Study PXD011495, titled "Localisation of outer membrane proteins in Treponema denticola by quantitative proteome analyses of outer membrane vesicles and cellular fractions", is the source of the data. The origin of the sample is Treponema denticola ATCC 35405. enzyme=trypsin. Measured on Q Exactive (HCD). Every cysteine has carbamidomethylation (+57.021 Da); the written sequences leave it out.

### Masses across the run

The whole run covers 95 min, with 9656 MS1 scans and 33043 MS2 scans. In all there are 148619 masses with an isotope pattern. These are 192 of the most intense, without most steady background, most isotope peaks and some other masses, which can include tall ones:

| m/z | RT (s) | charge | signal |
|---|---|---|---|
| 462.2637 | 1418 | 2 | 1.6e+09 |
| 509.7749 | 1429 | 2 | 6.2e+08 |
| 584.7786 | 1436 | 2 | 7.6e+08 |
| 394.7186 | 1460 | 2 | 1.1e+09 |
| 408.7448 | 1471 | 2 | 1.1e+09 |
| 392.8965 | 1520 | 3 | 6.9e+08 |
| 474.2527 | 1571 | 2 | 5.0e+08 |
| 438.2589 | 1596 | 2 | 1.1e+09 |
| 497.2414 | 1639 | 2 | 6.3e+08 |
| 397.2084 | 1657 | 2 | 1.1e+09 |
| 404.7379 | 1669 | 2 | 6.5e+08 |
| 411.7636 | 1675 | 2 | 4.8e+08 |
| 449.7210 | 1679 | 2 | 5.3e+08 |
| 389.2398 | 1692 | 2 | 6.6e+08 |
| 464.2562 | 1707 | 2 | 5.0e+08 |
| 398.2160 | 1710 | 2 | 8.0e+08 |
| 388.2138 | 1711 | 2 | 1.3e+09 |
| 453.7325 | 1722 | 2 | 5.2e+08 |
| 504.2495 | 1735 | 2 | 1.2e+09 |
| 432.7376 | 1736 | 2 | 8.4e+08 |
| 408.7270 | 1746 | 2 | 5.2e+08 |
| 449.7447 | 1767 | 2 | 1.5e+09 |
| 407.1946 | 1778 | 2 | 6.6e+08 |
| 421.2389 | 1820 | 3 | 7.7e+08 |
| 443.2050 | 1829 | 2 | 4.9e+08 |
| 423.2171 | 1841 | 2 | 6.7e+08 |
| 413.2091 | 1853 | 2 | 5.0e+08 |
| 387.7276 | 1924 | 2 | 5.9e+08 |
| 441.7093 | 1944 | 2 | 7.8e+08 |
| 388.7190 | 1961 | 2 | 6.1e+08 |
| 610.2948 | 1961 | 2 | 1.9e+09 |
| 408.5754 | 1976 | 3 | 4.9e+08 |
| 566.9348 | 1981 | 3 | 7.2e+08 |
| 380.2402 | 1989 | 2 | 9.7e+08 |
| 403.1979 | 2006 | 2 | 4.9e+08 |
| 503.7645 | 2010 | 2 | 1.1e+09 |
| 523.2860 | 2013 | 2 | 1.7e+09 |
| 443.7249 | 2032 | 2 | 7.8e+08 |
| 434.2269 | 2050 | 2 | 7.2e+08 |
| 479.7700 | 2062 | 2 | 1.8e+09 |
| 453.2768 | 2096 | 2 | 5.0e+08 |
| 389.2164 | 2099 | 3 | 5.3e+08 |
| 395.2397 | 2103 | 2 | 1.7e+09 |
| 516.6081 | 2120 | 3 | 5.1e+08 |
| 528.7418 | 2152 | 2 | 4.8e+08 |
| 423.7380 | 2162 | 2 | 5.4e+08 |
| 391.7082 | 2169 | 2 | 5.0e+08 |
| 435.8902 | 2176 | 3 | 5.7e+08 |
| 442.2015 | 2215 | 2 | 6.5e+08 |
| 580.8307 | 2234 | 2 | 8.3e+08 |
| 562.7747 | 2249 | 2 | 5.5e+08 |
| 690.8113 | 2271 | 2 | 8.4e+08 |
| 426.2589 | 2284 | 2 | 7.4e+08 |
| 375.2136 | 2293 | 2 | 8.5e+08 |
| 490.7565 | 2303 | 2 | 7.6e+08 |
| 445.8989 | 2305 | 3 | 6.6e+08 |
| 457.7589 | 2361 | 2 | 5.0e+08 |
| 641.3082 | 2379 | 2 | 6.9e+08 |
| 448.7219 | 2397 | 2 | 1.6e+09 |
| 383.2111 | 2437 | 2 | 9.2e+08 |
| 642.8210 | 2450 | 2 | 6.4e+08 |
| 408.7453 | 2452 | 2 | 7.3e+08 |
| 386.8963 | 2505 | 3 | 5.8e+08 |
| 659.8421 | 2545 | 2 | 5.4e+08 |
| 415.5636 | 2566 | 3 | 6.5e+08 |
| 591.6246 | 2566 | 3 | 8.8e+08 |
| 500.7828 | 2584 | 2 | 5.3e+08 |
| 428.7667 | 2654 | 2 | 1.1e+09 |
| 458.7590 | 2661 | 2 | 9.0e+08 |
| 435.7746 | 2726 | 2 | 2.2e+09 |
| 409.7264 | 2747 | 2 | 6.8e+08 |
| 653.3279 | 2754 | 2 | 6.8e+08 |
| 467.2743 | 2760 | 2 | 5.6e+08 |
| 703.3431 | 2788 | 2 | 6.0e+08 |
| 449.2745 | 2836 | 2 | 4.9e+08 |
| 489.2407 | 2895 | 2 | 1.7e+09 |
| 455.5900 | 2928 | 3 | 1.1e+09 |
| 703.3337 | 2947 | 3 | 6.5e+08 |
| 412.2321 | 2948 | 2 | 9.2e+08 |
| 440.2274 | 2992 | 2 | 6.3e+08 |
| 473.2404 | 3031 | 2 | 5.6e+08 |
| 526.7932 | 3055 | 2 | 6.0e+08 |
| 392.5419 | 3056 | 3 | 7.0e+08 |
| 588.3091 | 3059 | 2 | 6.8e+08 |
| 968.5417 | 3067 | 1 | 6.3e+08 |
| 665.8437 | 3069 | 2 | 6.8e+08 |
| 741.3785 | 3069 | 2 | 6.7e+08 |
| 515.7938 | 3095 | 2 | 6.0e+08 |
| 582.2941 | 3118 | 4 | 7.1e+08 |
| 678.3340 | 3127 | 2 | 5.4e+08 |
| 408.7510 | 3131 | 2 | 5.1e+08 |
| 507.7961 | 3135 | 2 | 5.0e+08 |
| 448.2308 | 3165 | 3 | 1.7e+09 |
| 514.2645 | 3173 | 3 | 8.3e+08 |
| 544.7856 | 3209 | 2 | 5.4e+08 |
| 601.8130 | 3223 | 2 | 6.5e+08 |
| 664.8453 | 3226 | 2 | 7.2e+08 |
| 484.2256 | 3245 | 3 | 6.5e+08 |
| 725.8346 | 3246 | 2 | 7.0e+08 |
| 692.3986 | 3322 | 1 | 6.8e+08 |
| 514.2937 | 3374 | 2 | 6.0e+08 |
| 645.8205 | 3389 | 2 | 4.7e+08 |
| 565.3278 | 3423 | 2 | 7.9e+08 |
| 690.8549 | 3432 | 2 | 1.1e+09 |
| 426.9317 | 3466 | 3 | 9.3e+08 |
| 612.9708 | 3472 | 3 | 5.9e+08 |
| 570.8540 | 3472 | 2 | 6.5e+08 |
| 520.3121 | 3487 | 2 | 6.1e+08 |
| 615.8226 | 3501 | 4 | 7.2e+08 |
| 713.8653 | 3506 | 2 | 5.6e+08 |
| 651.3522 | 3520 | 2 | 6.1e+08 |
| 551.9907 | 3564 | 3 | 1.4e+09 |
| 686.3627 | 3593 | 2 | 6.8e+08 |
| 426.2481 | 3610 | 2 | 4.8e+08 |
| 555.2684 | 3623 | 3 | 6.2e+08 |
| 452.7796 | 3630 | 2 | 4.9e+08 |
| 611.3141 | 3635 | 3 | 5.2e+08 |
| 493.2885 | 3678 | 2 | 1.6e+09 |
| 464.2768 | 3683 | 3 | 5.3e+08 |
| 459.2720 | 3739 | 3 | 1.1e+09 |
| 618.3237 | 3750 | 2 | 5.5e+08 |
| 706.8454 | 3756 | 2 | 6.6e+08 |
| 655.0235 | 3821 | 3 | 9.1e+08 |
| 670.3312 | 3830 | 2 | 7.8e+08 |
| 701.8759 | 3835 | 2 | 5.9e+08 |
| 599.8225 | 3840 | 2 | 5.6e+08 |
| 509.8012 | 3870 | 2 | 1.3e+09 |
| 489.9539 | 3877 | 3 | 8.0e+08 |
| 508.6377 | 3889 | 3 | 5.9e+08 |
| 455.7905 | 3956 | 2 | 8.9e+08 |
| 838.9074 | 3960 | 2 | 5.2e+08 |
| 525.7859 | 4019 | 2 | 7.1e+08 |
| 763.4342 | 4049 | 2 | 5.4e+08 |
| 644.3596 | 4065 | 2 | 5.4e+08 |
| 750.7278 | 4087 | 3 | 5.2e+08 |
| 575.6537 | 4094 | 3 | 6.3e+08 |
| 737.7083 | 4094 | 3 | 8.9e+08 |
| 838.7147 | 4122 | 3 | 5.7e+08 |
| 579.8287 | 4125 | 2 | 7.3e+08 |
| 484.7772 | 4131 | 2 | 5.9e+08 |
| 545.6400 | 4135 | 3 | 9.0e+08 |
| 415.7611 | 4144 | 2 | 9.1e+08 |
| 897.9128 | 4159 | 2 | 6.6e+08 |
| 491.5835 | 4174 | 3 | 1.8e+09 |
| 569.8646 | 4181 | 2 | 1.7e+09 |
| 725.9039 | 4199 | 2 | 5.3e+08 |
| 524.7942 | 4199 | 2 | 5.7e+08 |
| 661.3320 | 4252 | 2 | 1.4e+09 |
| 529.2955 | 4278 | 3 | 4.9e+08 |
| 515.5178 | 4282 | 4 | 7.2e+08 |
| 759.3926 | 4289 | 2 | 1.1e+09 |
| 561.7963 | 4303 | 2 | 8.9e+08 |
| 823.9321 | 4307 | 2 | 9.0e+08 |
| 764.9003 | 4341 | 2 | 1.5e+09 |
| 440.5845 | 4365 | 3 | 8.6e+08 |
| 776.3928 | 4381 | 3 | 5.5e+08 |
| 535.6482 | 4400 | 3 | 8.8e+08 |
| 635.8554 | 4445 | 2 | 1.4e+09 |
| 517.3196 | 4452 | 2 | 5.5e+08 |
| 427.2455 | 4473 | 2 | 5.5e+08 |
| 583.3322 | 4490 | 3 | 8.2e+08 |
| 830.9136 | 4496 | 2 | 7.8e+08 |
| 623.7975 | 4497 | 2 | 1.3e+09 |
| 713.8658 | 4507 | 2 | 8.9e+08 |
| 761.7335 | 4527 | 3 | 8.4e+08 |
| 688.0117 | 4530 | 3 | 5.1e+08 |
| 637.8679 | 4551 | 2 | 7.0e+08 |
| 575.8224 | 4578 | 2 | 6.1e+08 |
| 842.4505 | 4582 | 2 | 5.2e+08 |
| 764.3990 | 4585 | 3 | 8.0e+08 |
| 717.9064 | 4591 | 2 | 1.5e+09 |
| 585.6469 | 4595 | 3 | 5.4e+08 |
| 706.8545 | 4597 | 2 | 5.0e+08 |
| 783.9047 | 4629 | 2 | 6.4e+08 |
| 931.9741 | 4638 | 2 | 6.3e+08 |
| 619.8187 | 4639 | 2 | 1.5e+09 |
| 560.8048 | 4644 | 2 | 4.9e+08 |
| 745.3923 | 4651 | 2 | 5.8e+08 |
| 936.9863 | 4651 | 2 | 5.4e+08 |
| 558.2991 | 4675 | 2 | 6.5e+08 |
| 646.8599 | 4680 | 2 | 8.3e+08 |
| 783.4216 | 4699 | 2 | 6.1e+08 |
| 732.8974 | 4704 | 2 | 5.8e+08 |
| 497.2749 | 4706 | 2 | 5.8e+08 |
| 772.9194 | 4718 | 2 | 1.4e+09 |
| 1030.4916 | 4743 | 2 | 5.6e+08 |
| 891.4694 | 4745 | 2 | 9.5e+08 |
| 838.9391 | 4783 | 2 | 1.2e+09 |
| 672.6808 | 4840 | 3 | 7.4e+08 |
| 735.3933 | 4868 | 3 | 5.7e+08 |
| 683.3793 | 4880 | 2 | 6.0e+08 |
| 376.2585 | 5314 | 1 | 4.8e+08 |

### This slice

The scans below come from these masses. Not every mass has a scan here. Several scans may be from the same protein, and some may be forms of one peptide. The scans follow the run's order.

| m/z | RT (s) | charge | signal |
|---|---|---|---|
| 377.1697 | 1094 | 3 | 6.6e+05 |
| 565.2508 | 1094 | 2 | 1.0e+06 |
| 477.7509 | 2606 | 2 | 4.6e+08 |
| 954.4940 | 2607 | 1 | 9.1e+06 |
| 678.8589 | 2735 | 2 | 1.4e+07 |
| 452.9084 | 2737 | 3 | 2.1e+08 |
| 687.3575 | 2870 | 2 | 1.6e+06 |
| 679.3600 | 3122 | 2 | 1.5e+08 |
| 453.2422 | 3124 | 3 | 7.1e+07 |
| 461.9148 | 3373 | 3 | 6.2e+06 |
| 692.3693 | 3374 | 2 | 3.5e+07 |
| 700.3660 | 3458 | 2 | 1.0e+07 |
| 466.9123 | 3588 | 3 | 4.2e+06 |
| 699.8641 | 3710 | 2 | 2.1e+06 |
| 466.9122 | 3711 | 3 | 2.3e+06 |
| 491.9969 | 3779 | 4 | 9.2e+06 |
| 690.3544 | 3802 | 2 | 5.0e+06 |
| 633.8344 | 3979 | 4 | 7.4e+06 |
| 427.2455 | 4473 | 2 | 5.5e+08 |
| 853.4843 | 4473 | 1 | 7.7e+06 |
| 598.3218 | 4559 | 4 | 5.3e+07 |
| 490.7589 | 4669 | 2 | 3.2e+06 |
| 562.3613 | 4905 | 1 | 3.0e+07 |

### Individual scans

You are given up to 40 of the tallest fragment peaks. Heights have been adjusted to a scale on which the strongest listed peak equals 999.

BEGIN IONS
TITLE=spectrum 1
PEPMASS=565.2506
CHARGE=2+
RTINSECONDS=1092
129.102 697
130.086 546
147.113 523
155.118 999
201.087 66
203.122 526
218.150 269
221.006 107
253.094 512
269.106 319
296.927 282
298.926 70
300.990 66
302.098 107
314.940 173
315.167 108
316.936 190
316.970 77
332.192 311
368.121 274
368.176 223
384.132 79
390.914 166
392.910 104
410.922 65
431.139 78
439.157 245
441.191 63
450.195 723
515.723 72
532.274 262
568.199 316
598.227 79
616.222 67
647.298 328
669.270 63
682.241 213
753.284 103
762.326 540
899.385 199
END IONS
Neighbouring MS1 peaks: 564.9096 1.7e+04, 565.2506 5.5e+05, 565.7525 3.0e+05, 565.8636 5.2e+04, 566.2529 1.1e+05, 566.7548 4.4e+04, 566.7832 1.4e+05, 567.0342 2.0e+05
Peak annotations: y1-H2O 129.102, y1-NH3 130.086, y1 147.113, internal-AE 201.087, a2 203.122, y2 218.150, internal-HD 253.094, internal-MH 269.106, internal-DDA 302.098, y3-NH3 315.167, y3 332.192, internal-HDD 368.121, b3 368.176, internal-MHD 384.132, internal-DDAE 431.139, internal-HDDA 439.157, y8-H2O^2 441.191, y8^2 450.195, y9^2 515.723, y5 532.274, b5 598.227, y6 647.298, b6 669.270, y7 762.326, y8 899.385
Putative peptide: VMHDDAENAK
Match confidence: 99%
From: Flagellar filament outer layer protein FlaA, putative (TDE_1408, Q73MU9)

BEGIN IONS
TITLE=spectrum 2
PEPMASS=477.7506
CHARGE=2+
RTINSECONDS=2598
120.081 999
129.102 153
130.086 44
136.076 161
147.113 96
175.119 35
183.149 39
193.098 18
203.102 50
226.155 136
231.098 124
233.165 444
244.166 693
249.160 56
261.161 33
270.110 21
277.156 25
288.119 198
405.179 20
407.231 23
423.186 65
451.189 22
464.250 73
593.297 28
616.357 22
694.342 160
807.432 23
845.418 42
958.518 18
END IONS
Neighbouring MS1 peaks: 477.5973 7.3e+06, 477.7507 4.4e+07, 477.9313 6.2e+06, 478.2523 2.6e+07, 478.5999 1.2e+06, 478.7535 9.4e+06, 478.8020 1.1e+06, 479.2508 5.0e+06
Peak annotations: Imm-F 120.081, y1-H2O 129.102, y1-NH3 130.086, Imm-Y 136.076, y1 147.113, internal-TE-CO 203.102, y2-H2O 226.155, internal-TE 231.098, a2 233.165, y2 244.166, b2 261.161, internal-TEG-H2O 270.110, internal-TEG 288.119, y3 407.231, y4 464.250, y5 593.297, y6 694.342, y7 807.432
Putative peptide: FITEGYPK
Match confidence: 99%
From: Flagellar filament outer layer protein FlaA, putative (TDE_1408, Q73MU9)

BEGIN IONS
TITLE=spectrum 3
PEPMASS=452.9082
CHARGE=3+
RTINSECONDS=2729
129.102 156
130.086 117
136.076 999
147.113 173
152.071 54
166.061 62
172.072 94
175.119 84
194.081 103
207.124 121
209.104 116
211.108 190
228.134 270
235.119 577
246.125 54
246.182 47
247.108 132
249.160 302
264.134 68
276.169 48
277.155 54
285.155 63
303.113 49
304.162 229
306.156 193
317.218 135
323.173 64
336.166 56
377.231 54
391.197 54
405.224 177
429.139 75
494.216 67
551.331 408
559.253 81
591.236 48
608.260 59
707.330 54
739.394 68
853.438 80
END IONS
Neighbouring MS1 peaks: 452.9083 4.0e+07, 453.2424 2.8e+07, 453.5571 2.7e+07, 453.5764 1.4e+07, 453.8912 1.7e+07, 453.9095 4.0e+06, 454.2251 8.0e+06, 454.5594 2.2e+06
Peak annotations: y1-H2O 129.102, y1-NH3 130.086, Imm-Y 136.076, y1 147.113, internal-NG 172.072, internal-PH-CO 207.124, internal-HA 209.104, b2-NH3 211.108, b2 228.134, internal-PH 235.119, y2 246.182, internal-YL-CO 249.160, y5^2 276.169, internal-YL 277.155, internal-LNG 285.155, internal-NGM 303.113, internal-PHA 306.156, y3 317.218, b3 391.197, internal-PHAV 405.224, y5 551.331, y7 739.394, y8 853.438
Putative peptide: VQYLNGMPHAVK
Match confidence: 99%
From: Flagellar filament outer layer protein FlaA, putative (TDE_1408, Q73MU9)

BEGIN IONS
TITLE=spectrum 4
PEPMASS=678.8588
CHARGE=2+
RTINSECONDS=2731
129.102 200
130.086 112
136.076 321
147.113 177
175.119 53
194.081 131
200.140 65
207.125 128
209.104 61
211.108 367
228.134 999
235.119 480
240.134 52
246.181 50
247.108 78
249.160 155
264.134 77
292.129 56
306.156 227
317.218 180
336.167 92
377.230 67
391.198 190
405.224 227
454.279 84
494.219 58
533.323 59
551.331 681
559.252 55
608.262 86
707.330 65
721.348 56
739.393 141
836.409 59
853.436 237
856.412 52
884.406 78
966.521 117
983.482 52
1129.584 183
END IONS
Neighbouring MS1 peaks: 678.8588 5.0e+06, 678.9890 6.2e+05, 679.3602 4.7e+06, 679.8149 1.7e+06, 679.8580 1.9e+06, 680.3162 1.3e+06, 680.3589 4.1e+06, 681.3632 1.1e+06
The same neutral mass as scan 3, in a different charge state and at about the same time. The peaks in common include that scan's b2, b3, y1, y2, y3, y5, y7 and y8.
Peak annotations: y1-H2O 129.102, y1-NH3 130.086, Imm-Y 136.076, y1 147.113, a2 200.140, internal-PH-CO 207.125, internal-HA 209.104, b2-NH3 211.108, b2 228.134, internal-PH 235.119, y2 246.181, internal-QY-CO 264.134, internal-QY 292.129, internal-PHA 306.156, y3 317.218, b3 391.198, internal-PHAV 405.224, y4 454.279, y5 551.331, y7 739.393, y8-NH3 836.409, y8 853.436, y9 966.521, y10 1129.584
Putative peptide: VQYLNGMPHAVK
Match confidence: 99%
From: Flagellar filament outer layer protein FlaA, putative (TDE_1408, Q73MU9)

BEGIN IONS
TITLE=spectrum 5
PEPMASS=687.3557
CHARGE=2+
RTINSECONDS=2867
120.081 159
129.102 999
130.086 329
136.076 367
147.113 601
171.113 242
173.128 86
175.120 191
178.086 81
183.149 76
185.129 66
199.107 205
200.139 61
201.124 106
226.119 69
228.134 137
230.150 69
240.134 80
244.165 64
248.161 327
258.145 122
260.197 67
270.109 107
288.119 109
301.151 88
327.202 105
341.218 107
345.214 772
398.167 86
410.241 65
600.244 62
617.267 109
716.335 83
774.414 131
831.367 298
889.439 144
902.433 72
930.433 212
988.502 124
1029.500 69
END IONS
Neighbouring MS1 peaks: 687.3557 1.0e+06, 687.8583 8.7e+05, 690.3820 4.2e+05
Peak annotations: y1-H2O 129.102, y1-NH3 130.086, y1 147.113, internal-PT-CO 171.113, internal-PT 199.107, y2-H2O 230.150, y2 248.161, b3 301.151, y3-H2O 327.202, y3 345.214, b4-NH3 398.167, b5-NH3 600.244, b5 617.267, b6 716.335, b7 831.367, a8 902.433, b8 930.433, b9 1029.500
Putative peptide: KGDNW[+15.9949]VDVVPTK
Match confidence: 75%
From: Flagellar filament outer layer protein FlaA, putative (TDE_1408, Q73MU9), if the peptide is right

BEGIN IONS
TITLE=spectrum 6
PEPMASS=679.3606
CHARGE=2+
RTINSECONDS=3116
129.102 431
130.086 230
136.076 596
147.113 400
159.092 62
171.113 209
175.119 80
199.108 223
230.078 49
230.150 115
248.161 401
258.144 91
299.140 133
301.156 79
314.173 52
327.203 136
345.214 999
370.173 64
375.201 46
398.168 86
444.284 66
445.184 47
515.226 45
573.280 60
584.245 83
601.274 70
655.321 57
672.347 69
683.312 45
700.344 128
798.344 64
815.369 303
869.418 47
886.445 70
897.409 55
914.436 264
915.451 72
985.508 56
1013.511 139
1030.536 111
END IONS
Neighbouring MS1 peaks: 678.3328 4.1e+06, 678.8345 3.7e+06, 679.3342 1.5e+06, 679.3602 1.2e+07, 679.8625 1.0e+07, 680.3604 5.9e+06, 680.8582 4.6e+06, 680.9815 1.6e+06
Peak annotations: y1-H2O 129.102, y1-NH3 130.086, y1 147.113, Imm-W 159.092, internal-PT-CO 171.113, internal-PT 199.108, internal-DN 230.078, y2-H2O 230.150, y2 248.161, internal-VDV 314.173, y3-H2O 327.203, y3 345.214, b4-NH3 398.168, y4 444.284, internal-DNWV 515.226, a5 573.280, b5-NH3 584.245, b5 601.274, a6 672.347, b6-NH3 683.312, b6 700.344, b7-NH3 798.344, b7 815.369, a8 886.445, b8-NH3 897.409, b8 914.436, a9 985.508, b9 1013.511
Putative peptide: KGDNWVDVVPTK
Match confidence: 99%
From: Flagellar filament outer layer protein FlaA, putative (TDE_1408, Q73MU9)

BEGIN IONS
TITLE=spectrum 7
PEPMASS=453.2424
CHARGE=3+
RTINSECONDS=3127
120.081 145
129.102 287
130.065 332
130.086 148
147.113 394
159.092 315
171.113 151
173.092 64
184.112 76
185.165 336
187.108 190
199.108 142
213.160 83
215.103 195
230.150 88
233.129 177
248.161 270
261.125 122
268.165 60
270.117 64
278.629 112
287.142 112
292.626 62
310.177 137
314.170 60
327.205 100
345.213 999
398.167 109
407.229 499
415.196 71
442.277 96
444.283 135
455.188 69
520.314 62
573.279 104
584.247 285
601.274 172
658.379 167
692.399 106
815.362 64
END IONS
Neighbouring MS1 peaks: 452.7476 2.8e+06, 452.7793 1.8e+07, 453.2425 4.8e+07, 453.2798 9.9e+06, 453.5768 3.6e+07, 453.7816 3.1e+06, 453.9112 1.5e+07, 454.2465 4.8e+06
Same neutral mass as scan 6, in a different charge state and at about the same time. Recurring here: that scan's b5, b7, y1, y2, y3 and y4.
Peak annotations: y1-H2O 129.102, y1-NH3 130.086, y1 147.113, Imm-W 159.092, internal-PT-CO 171.113, internal-VD-CO 187.108, internal-PT 199.108, internal-VD 215.103, y2-H2O 230.150, y2 248.161, b5-NH3^2 292.626, internal-VDV 314.170, y3-H2O 327.205, y3 345.213, b4-NH3 398.167, b4 415.196, y4 444.283, a5 573.279, b5-NH3 584.247, b5 601.274, y6 658.379, b7 815.362
Putative peptide: KGDNWVDVVPTK
Match confidence: 99%
From: Flagellar filament outer layer protein FlaA, putative (TDE_1408, Q73MU9)

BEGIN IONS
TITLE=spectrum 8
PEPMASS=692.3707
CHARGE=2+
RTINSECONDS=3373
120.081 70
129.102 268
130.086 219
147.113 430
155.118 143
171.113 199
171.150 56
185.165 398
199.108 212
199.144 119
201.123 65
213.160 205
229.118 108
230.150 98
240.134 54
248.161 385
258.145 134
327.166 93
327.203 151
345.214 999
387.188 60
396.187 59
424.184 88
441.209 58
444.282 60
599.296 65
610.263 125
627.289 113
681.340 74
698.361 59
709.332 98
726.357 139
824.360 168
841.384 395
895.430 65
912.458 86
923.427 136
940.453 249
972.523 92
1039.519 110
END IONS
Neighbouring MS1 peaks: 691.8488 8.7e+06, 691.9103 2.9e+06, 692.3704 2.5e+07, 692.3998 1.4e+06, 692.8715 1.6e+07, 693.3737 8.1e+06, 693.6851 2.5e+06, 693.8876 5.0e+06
Relative to scan 6, this peptide measures about 26.02 Da heavier. Shared peaks include scan 6's y1, y2, y3 and y4. Moved by the same mass: that scan's b5 to 627.289, b6 to 726.357, b7 to 841.384, b8 to 940.453, b9 to 1039.519.
Peak annotations: y1-H2O 129.102, y1-NH3 130.086, y1 147.113, b1 155.118, internal-PT-CO 171.113, internal-VV-CO 171.150, internal-PT 199.108, internal-VV 199.144, y2-H2O 230.150, y2 248.161, b3 327.166, y3-H2O 327.203, y3 345.214, b4-NH3 424.184, b4 441.209, y4 444.282, a5 599.296, b5-NH3 610.263, b5 627.289, a6 698.361, b6-NH3 709.332, b6 726.357, b7-NH3 824.360, b7 841.384, a8 912.458, b8-NH3 923.427, b8 940.453, b9 1039.519
Putative peptide: [+26.0157]-KGDNWVDVVPTK
Match confidence: 85%
From: Flagellar filament outer layer protein FlaA, putative (TDE_1408, Q73MU9)

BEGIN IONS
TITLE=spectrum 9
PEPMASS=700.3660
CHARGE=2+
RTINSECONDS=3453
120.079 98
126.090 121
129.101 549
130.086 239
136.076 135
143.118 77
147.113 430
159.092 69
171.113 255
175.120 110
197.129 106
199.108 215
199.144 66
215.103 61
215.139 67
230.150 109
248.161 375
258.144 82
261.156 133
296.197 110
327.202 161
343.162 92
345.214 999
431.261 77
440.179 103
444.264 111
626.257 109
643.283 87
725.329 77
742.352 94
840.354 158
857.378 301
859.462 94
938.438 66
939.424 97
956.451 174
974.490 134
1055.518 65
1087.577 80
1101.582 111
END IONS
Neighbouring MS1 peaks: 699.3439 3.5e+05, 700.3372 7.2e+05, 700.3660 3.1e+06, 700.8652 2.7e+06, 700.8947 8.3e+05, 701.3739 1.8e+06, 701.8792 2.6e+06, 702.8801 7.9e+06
Compared with scan 6, this peptide measures about 42.01 Da heavier. Recurring here: that scan's y1, y2 and y3. Shifted by that mass: scan 6's b5 to 643.283, b6 to 742.352, b7 to 857.378, b8 to 956.451, b9 to 1055.518.
Peak annotations: y1-H2O 129.101, y1-NH3 130.086, a1 143.118, y1 147.113, Imm-W 159.092, b1 171.113, internal-VP 197.129, internal-PT 199.108, internal-VV 199.144, internal-VD 215.103, y2-H2O 230.150, y2 248.161, internal-VVP 296.197, y3-H2O 327.202, b3 343.162, y3 345.214, b4-NH3 440.179, b5-NH3 626.257, b5 643.283, b6-NH3 725.329, b6 742.352, b7-NH3 840.354, b7 857.378, b8-H2O 938.438, b8-NH3 939.424, b8 956.451, b9 1055.518
Putative peptide: [+42.0106]-KGDNWVDVVPTK
Match confidence: 80%
From: Flagellar filament outer layer protein FlaA, putative (TDE_1408, Q73MU9), if the peptide is right

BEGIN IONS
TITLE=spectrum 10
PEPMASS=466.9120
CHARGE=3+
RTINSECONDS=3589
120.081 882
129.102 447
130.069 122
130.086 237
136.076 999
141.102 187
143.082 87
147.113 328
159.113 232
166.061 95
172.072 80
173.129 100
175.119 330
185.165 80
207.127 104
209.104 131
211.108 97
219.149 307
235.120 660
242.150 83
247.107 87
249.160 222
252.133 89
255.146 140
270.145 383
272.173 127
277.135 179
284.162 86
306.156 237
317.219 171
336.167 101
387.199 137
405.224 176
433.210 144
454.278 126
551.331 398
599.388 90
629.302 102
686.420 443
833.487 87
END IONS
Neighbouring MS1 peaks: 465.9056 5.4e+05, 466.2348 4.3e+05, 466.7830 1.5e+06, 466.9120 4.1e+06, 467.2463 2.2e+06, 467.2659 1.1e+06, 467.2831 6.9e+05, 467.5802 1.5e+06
Relative to scan 4, this peptide measures about 42.01 Da heavier. Recurring here: scan 4's y1, y3, y4 and y5. Moved by the same mass: scan 4's b2 to 270.145, b3 to 433.210.
Peak annotations: y1-H2O 129.102, y1-NH3 130.086, Imm-Y 136.076, y1 147.113, y3^2 159.113, a2 242.150, b2-H2O 252.133, b2 270.145, internal-PHA 306.156, y3 317.219, internal-PHAV 405.224, b3 433.210, y4 454.278, y5 551.331
Putative peptide: [+42.0106]-VQYLNGMPHAVK
Match confidence: 90%
From: Flagellar filament outer layer protein FlaA, putative (TDE_1408, Q73MU9)

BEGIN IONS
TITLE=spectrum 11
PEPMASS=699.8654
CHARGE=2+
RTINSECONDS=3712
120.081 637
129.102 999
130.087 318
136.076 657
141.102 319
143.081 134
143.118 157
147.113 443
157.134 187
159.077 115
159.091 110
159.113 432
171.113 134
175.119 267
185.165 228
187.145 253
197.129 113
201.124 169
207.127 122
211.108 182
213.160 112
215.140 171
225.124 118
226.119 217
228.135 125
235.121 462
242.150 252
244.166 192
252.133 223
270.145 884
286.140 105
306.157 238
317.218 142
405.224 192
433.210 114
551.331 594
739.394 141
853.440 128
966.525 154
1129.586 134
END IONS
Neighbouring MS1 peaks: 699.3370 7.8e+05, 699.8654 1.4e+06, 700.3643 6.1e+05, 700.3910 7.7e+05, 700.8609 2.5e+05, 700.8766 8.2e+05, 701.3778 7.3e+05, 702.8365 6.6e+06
The same neutral mass as scan 10, at another charge, but 2 min later. Shared peaks include that scan's b2, b3, y1, y3 and y5.
Peak annotations: y1-H2O 129.102, y1-NH3 130.087, Imm-Y 136.076, y1 147.113, a2 242.150, b2-H2O 252.133, b2 270.145, internal-PHA 306.157, y3 317.218, internal-PHAV 405.224, b3 433.210, y5 551.331, y7 739.394, y8 853.440, y9 966.525, y10 1129.586
Putative peptide: [+42.0106]-VQYLNGMPHAVK
Match confidence: 85%
From: Flagellar filament outer layer protein FlaA, putative (TDE_1408, Q73MU9)

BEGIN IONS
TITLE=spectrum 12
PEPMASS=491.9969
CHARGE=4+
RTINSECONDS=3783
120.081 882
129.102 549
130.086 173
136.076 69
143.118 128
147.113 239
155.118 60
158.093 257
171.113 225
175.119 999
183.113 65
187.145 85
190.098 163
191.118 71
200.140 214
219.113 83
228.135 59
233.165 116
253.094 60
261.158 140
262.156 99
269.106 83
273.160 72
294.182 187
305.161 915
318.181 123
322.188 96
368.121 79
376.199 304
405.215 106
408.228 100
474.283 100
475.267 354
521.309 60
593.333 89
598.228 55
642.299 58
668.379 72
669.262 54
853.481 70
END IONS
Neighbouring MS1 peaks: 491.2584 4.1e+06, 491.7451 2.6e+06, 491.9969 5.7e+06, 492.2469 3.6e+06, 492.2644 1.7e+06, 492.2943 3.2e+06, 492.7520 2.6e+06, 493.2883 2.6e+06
Peak annotations: Imm-F 120.081, y1-H2O 129.102, y1-NH3 130.086, y1 147.113, y2 294.182, internal-FLG 318.181, internal-HDD 368.121, y3-H2O 405.215, y5 593.333, b5 598.228, b6 669.262, y7 853.481
Putative peptide: VMHDDAENAKFLGLEFK at M+1
Match confidence: 90%
From: Flagellar filament outer layer protein FlaA, putative (TDE_1408, Q73MU9)

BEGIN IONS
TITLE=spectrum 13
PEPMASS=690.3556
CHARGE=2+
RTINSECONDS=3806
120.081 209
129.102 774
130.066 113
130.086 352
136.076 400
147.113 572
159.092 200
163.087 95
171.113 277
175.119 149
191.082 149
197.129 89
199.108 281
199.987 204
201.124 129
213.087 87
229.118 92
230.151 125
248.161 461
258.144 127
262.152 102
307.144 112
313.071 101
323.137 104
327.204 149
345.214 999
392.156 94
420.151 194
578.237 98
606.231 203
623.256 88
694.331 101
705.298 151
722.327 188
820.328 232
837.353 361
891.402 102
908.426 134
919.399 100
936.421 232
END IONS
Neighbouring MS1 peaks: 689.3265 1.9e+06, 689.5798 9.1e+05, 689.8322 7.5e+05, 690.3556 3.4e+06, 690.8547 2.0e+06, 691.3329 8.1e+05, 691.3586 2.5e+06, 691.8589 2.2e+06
Relative to scan 6, the neutral mass is about 21.99 Da heavier. The peaks in common include scan 6's y1, y2 and y3. Shifted by that mass: scan 6's b5 to 623.256, b6 to 722.327, b7 to 837.353, b8 to 936.421.
Peak annotations: y1-H2O 129.102, y1-NH3 130.086, y1 147.113, Imm-W 159.092, internal-PT-CO 171.113, internal-VP 197.129, internal-PT 199.108, y2-H2O 230.151, y2 248.161, b3 323.137, y3-H2O 327.204, y3 345.214, b4-NH3 420.151, b5-NH3 606.231, b5 623.256, a6 694.331, b6-NH3 705.298, b6 722.327, b7-NH3 820.328, b7 837.353, a8 908.426, b8-NH3 919.399, b8 936.421
Putative peptide: KGDNWVDVVPTK + a sodium ion in place of a proton (+21.982 Da) (site open)
Match confidence: 90%
From: Flagellar filament outer layer protein FlaA, putative (TDE_1408, Q73MU9)

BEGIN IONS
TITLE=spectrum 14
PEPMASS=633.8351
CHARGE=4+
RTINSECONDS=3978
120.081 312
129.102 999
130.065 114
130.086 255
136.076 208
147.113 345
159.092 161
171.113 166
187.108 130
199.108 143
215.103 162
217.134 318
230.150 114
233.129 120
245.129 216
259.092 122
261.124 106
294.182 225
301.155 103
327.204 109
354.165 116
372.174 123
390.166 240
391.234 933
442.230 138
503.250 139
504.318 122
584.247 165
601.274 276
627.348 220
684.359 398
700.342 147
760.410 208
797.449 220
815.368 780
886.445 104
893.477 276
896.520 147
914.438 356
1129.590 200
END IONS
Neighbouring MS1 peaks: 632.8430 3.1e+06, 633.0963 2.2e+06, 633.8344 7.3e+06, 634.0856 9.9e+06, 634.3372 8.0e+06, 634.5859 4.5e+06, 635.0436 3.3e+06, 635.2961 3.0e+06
Relative to scan 6, this peptide measures about 1174.60 Da heavier. The peaks in common include scan 6's b5, b6, b7, b8 and y1.
Peak annotations: Imm-F 120.081, y1-H2O 129.102, y1-NH3 130.086, Imm-Y 136.076, y1 147.113, Imm-W 159.092, internal-PT-CO 171.113, internal-VD-CO 187.108, internal-PT 199.108, internal-VD 215.103, internal-PF-CO 217.134, internal-TK 230.150, internal-PY-CO 233.129, internal-PF 245.129, internal-PY 261.124, y2 294.182, b3 301.155, internal-PTK 327.204, internal-PYE 390.166, y3 391.234, internal-PTKD 442.230, internal-PYEI 503.250, y4 504.318, b5-NH3 584.247, b5 601.274, internal-PTKDGK 627.348, b6 700.342, y13^2 760.410, b7 815.368, a8 886.445, y7 893.477, b8 914.438
Putative peptide: KGDNWVDVVPTKDGKPYEIPFK
Match confidence: 99%
From: Flagellar filament outer layer protein FlaA, putative (TDE_1408, Q73MU9)

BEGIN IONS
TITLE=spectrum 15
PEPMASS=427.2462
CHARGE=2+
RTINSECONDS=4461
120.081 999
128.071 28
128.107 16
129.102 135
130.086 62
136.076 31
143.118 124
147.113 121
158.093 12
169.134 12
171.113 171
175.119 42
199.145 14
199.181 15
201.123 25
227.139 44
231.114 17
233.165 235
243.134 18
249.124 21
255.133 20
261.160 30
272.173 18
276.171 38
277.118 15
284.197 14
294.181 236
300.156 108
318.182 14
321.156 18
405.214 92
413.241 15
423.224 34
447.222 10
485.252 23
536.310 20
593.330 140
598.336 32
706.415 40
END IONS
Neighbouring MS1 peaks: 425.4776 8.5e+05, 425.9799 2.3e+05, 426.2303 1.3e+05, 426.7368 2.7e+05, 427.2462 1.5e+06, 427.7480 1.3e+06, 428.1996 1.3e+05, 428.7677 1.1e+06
Peak annotations: Imm-F 120.081, y1-H2O 129.102, y1-NH3 130.086, internal-LG-CO 143.118, y1 147.113, internal-LG 171.113, a2 233.165, internal-LE 243.134, internal-EF-CO 249.124, b2 261.160, y2-H2O 276.171, internal-EF 277.118, internal-LGL 284.197, y2 294.181, internal-GLE 300.156, b3 318.182, y3-H2O 405.214, internal-LGLE 413.241, y3 423.224, internal-GLEF 447.222, y4 536.310, y5 593.330, y6 706.415
Putative peptide: FLGLEFK
Match confidence: 95%
From: Flagellar filament outer layer protein FlaA, putative (TDE_1408, Q73MU9)

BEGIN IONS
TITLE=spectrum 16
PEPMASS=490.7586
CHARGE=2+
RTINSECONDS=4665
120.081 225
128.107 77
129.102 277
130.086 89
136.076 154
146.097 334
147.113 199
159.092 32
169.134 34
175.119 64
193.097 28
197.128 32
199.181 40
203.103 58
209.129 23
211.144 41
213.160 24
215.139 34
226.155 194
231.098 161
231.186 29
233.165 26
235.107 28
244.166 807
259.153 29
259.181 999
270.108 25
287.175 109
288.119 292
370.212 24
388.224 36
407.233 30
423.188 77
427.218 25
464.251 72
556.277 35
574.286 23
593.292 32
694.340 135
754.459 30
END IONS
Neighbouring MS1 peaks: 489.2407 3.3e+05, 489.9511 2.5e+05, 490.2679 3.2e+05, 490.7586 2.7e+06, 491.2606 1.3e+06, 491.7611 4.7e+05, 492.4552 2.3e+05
Against scan 2, the neutral mass is about 26.02 Da heavier. The peaks in common include scan 2's y1, y2, y3, y4, y5 and y6. Moved by the same mass: scan 2's b2 to 287.175.
Peak annotations: Imm-F 120.081, y1-H2O 129.102, y1-NH3 130.086, Imm-Y 136.076, a1 146.097, y1 147.113, internal-IT-H2O 197.128, internal-TE-CO 203.103, internal-IT 215.139, y2-H2O 226.155, internal-TE 231.098, y2 244.166, a2 259.181, internal-TEG-H2O 270.108, b2 287.175, internal-TEG 288.119, b3-H2O 370.212, b3 388.224, y3 407.233, y4 464.251, b5-H2O 556.277, b5 574.286, y5 593.292, y6 694.340
Putative peptide: [+26.0157]-FITEGYPK
Match confidence: 85%
From: Flagellar filament outer layer protein FlaA, putative (TDE_1408, Q73MU9)

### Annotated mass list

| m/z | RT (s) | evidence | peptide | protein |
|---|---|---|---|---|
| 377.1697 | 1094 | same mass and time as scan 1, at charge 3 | VMHDDAENAK | Flagellar filament outer layer protein FlaA, putative (Q73MU9) |
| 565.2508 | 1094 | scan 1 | VMHDDAENAK | Flagellar filament outer layer protein FlaA, putative (Q73MU9) |
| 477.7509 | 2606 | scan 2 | FITEGYPK | Flagellar filament outer layer protein FlaA, putative (Q73MU9) |
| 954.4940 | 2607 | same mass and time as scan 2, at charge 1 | FITEGYPK | Flagellar filament outer layer protein FlaA, putative (Q73MU9) |
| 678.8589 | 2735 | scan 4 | VQYLNGMPHAVK | Flagellar filament outer layer protein FlaA, putative (Q73MU9) |
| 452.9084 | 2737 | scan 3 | VQYLNGMPHAVK | Flagellar filament outer layer protein FlaA, putative (Q73MU9) |
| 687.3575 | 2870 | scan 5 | KGDNW[+15.9949]VDVVPTK (uncertain) | Flagellar filament outer layer protein FlaA, putative (Q73MU9), if the peptide is right |
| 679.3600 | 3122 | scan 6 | KGDNWVDVVPTK | Flagellar filament outer layer protein FlaA, putative (Q73MU9) |
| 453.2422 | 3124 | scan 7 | KGDNWVDVVPTK | Flagellar filament outer layer protein FlaA, putative (Q73MU9) |
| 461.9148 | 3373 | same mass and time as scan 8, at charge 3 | [+26.0157]-KGDNWVDVVPTK | Flagellar filament outer layer protein FlaA, putative (Q73MU9) |
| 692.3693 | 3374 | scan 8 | [+26.0157]-KGDNWVDVVPTK | Flagellar filament outer layer protein FlaA, putative (Q73MU9) |
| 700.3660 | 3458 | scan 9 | [+42.0106]-KGDNWVDVVPTK (uncertain) | Flagellar filament outer layer protein FlaA, putative (Q73MU9), if the peptide is right |
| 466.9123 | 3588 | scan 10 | [+42.0106]-VQYLNGMPHAVK | Flagellar filament outer layer protein FlaA, putative (Q73MU9) |
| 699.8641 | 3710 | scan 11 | [+42.0106]-VQYLNGMPHAVK | Flagellar filament outer layer protein FlaA, putative (Q73MU9) |
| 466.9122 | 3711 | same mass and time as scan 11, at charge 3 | [+42.0106]-VQYLNGMPHAVK | Flagellar filament outer layer protein FlaA, putative (Q73MU9) |
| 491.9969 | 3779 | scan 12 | VMHDDAENAKFLGLEFK at M+1 | Flagellar filament outer layer protein FlaA, putative (Q73MU9) |
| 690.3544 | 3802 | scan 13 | KGDNWVDVVPTK with a sodium ion in place of a proton (+21.982 Da); the site is not settled | Flagellar filament outer layer protein FlaA, putative (Q73MU9) |
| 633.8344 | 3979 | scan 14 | KGDNWVDVVPTKDGKPYEIPFK | Flagellar filament outer layer protein FlaA, putative (Q73MU9) |
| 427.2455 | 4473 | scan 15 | FLGLEFK | Flagellar filament outer layer protein FlaA, putative (Q73MU9) |
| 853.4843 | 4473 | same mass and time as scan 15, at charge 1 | FLGLEFK | Flagellar filament outer layer protein FlaA, putative (Q73MU9) |
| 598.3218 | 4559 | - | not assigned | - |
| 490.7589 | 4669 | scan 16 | [+26.0157]-FITEGYPK | Flagellar filament outer layer protein FlaA, putative (Q73MU9) |
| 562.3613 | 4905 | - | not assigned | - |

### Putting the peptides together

- Scans 1, 2, 3, 4, 6, 7, 8, 10, 11, 12, 13, 14, 15 and 16: 7 peptides of Flagellar filament outer layer protein FlaA, putative (TDE_1408, Q73MU9). These scans cover residues 56-92 and 96-117 of its 236 residues. Scans 5 and 9 may belong here too.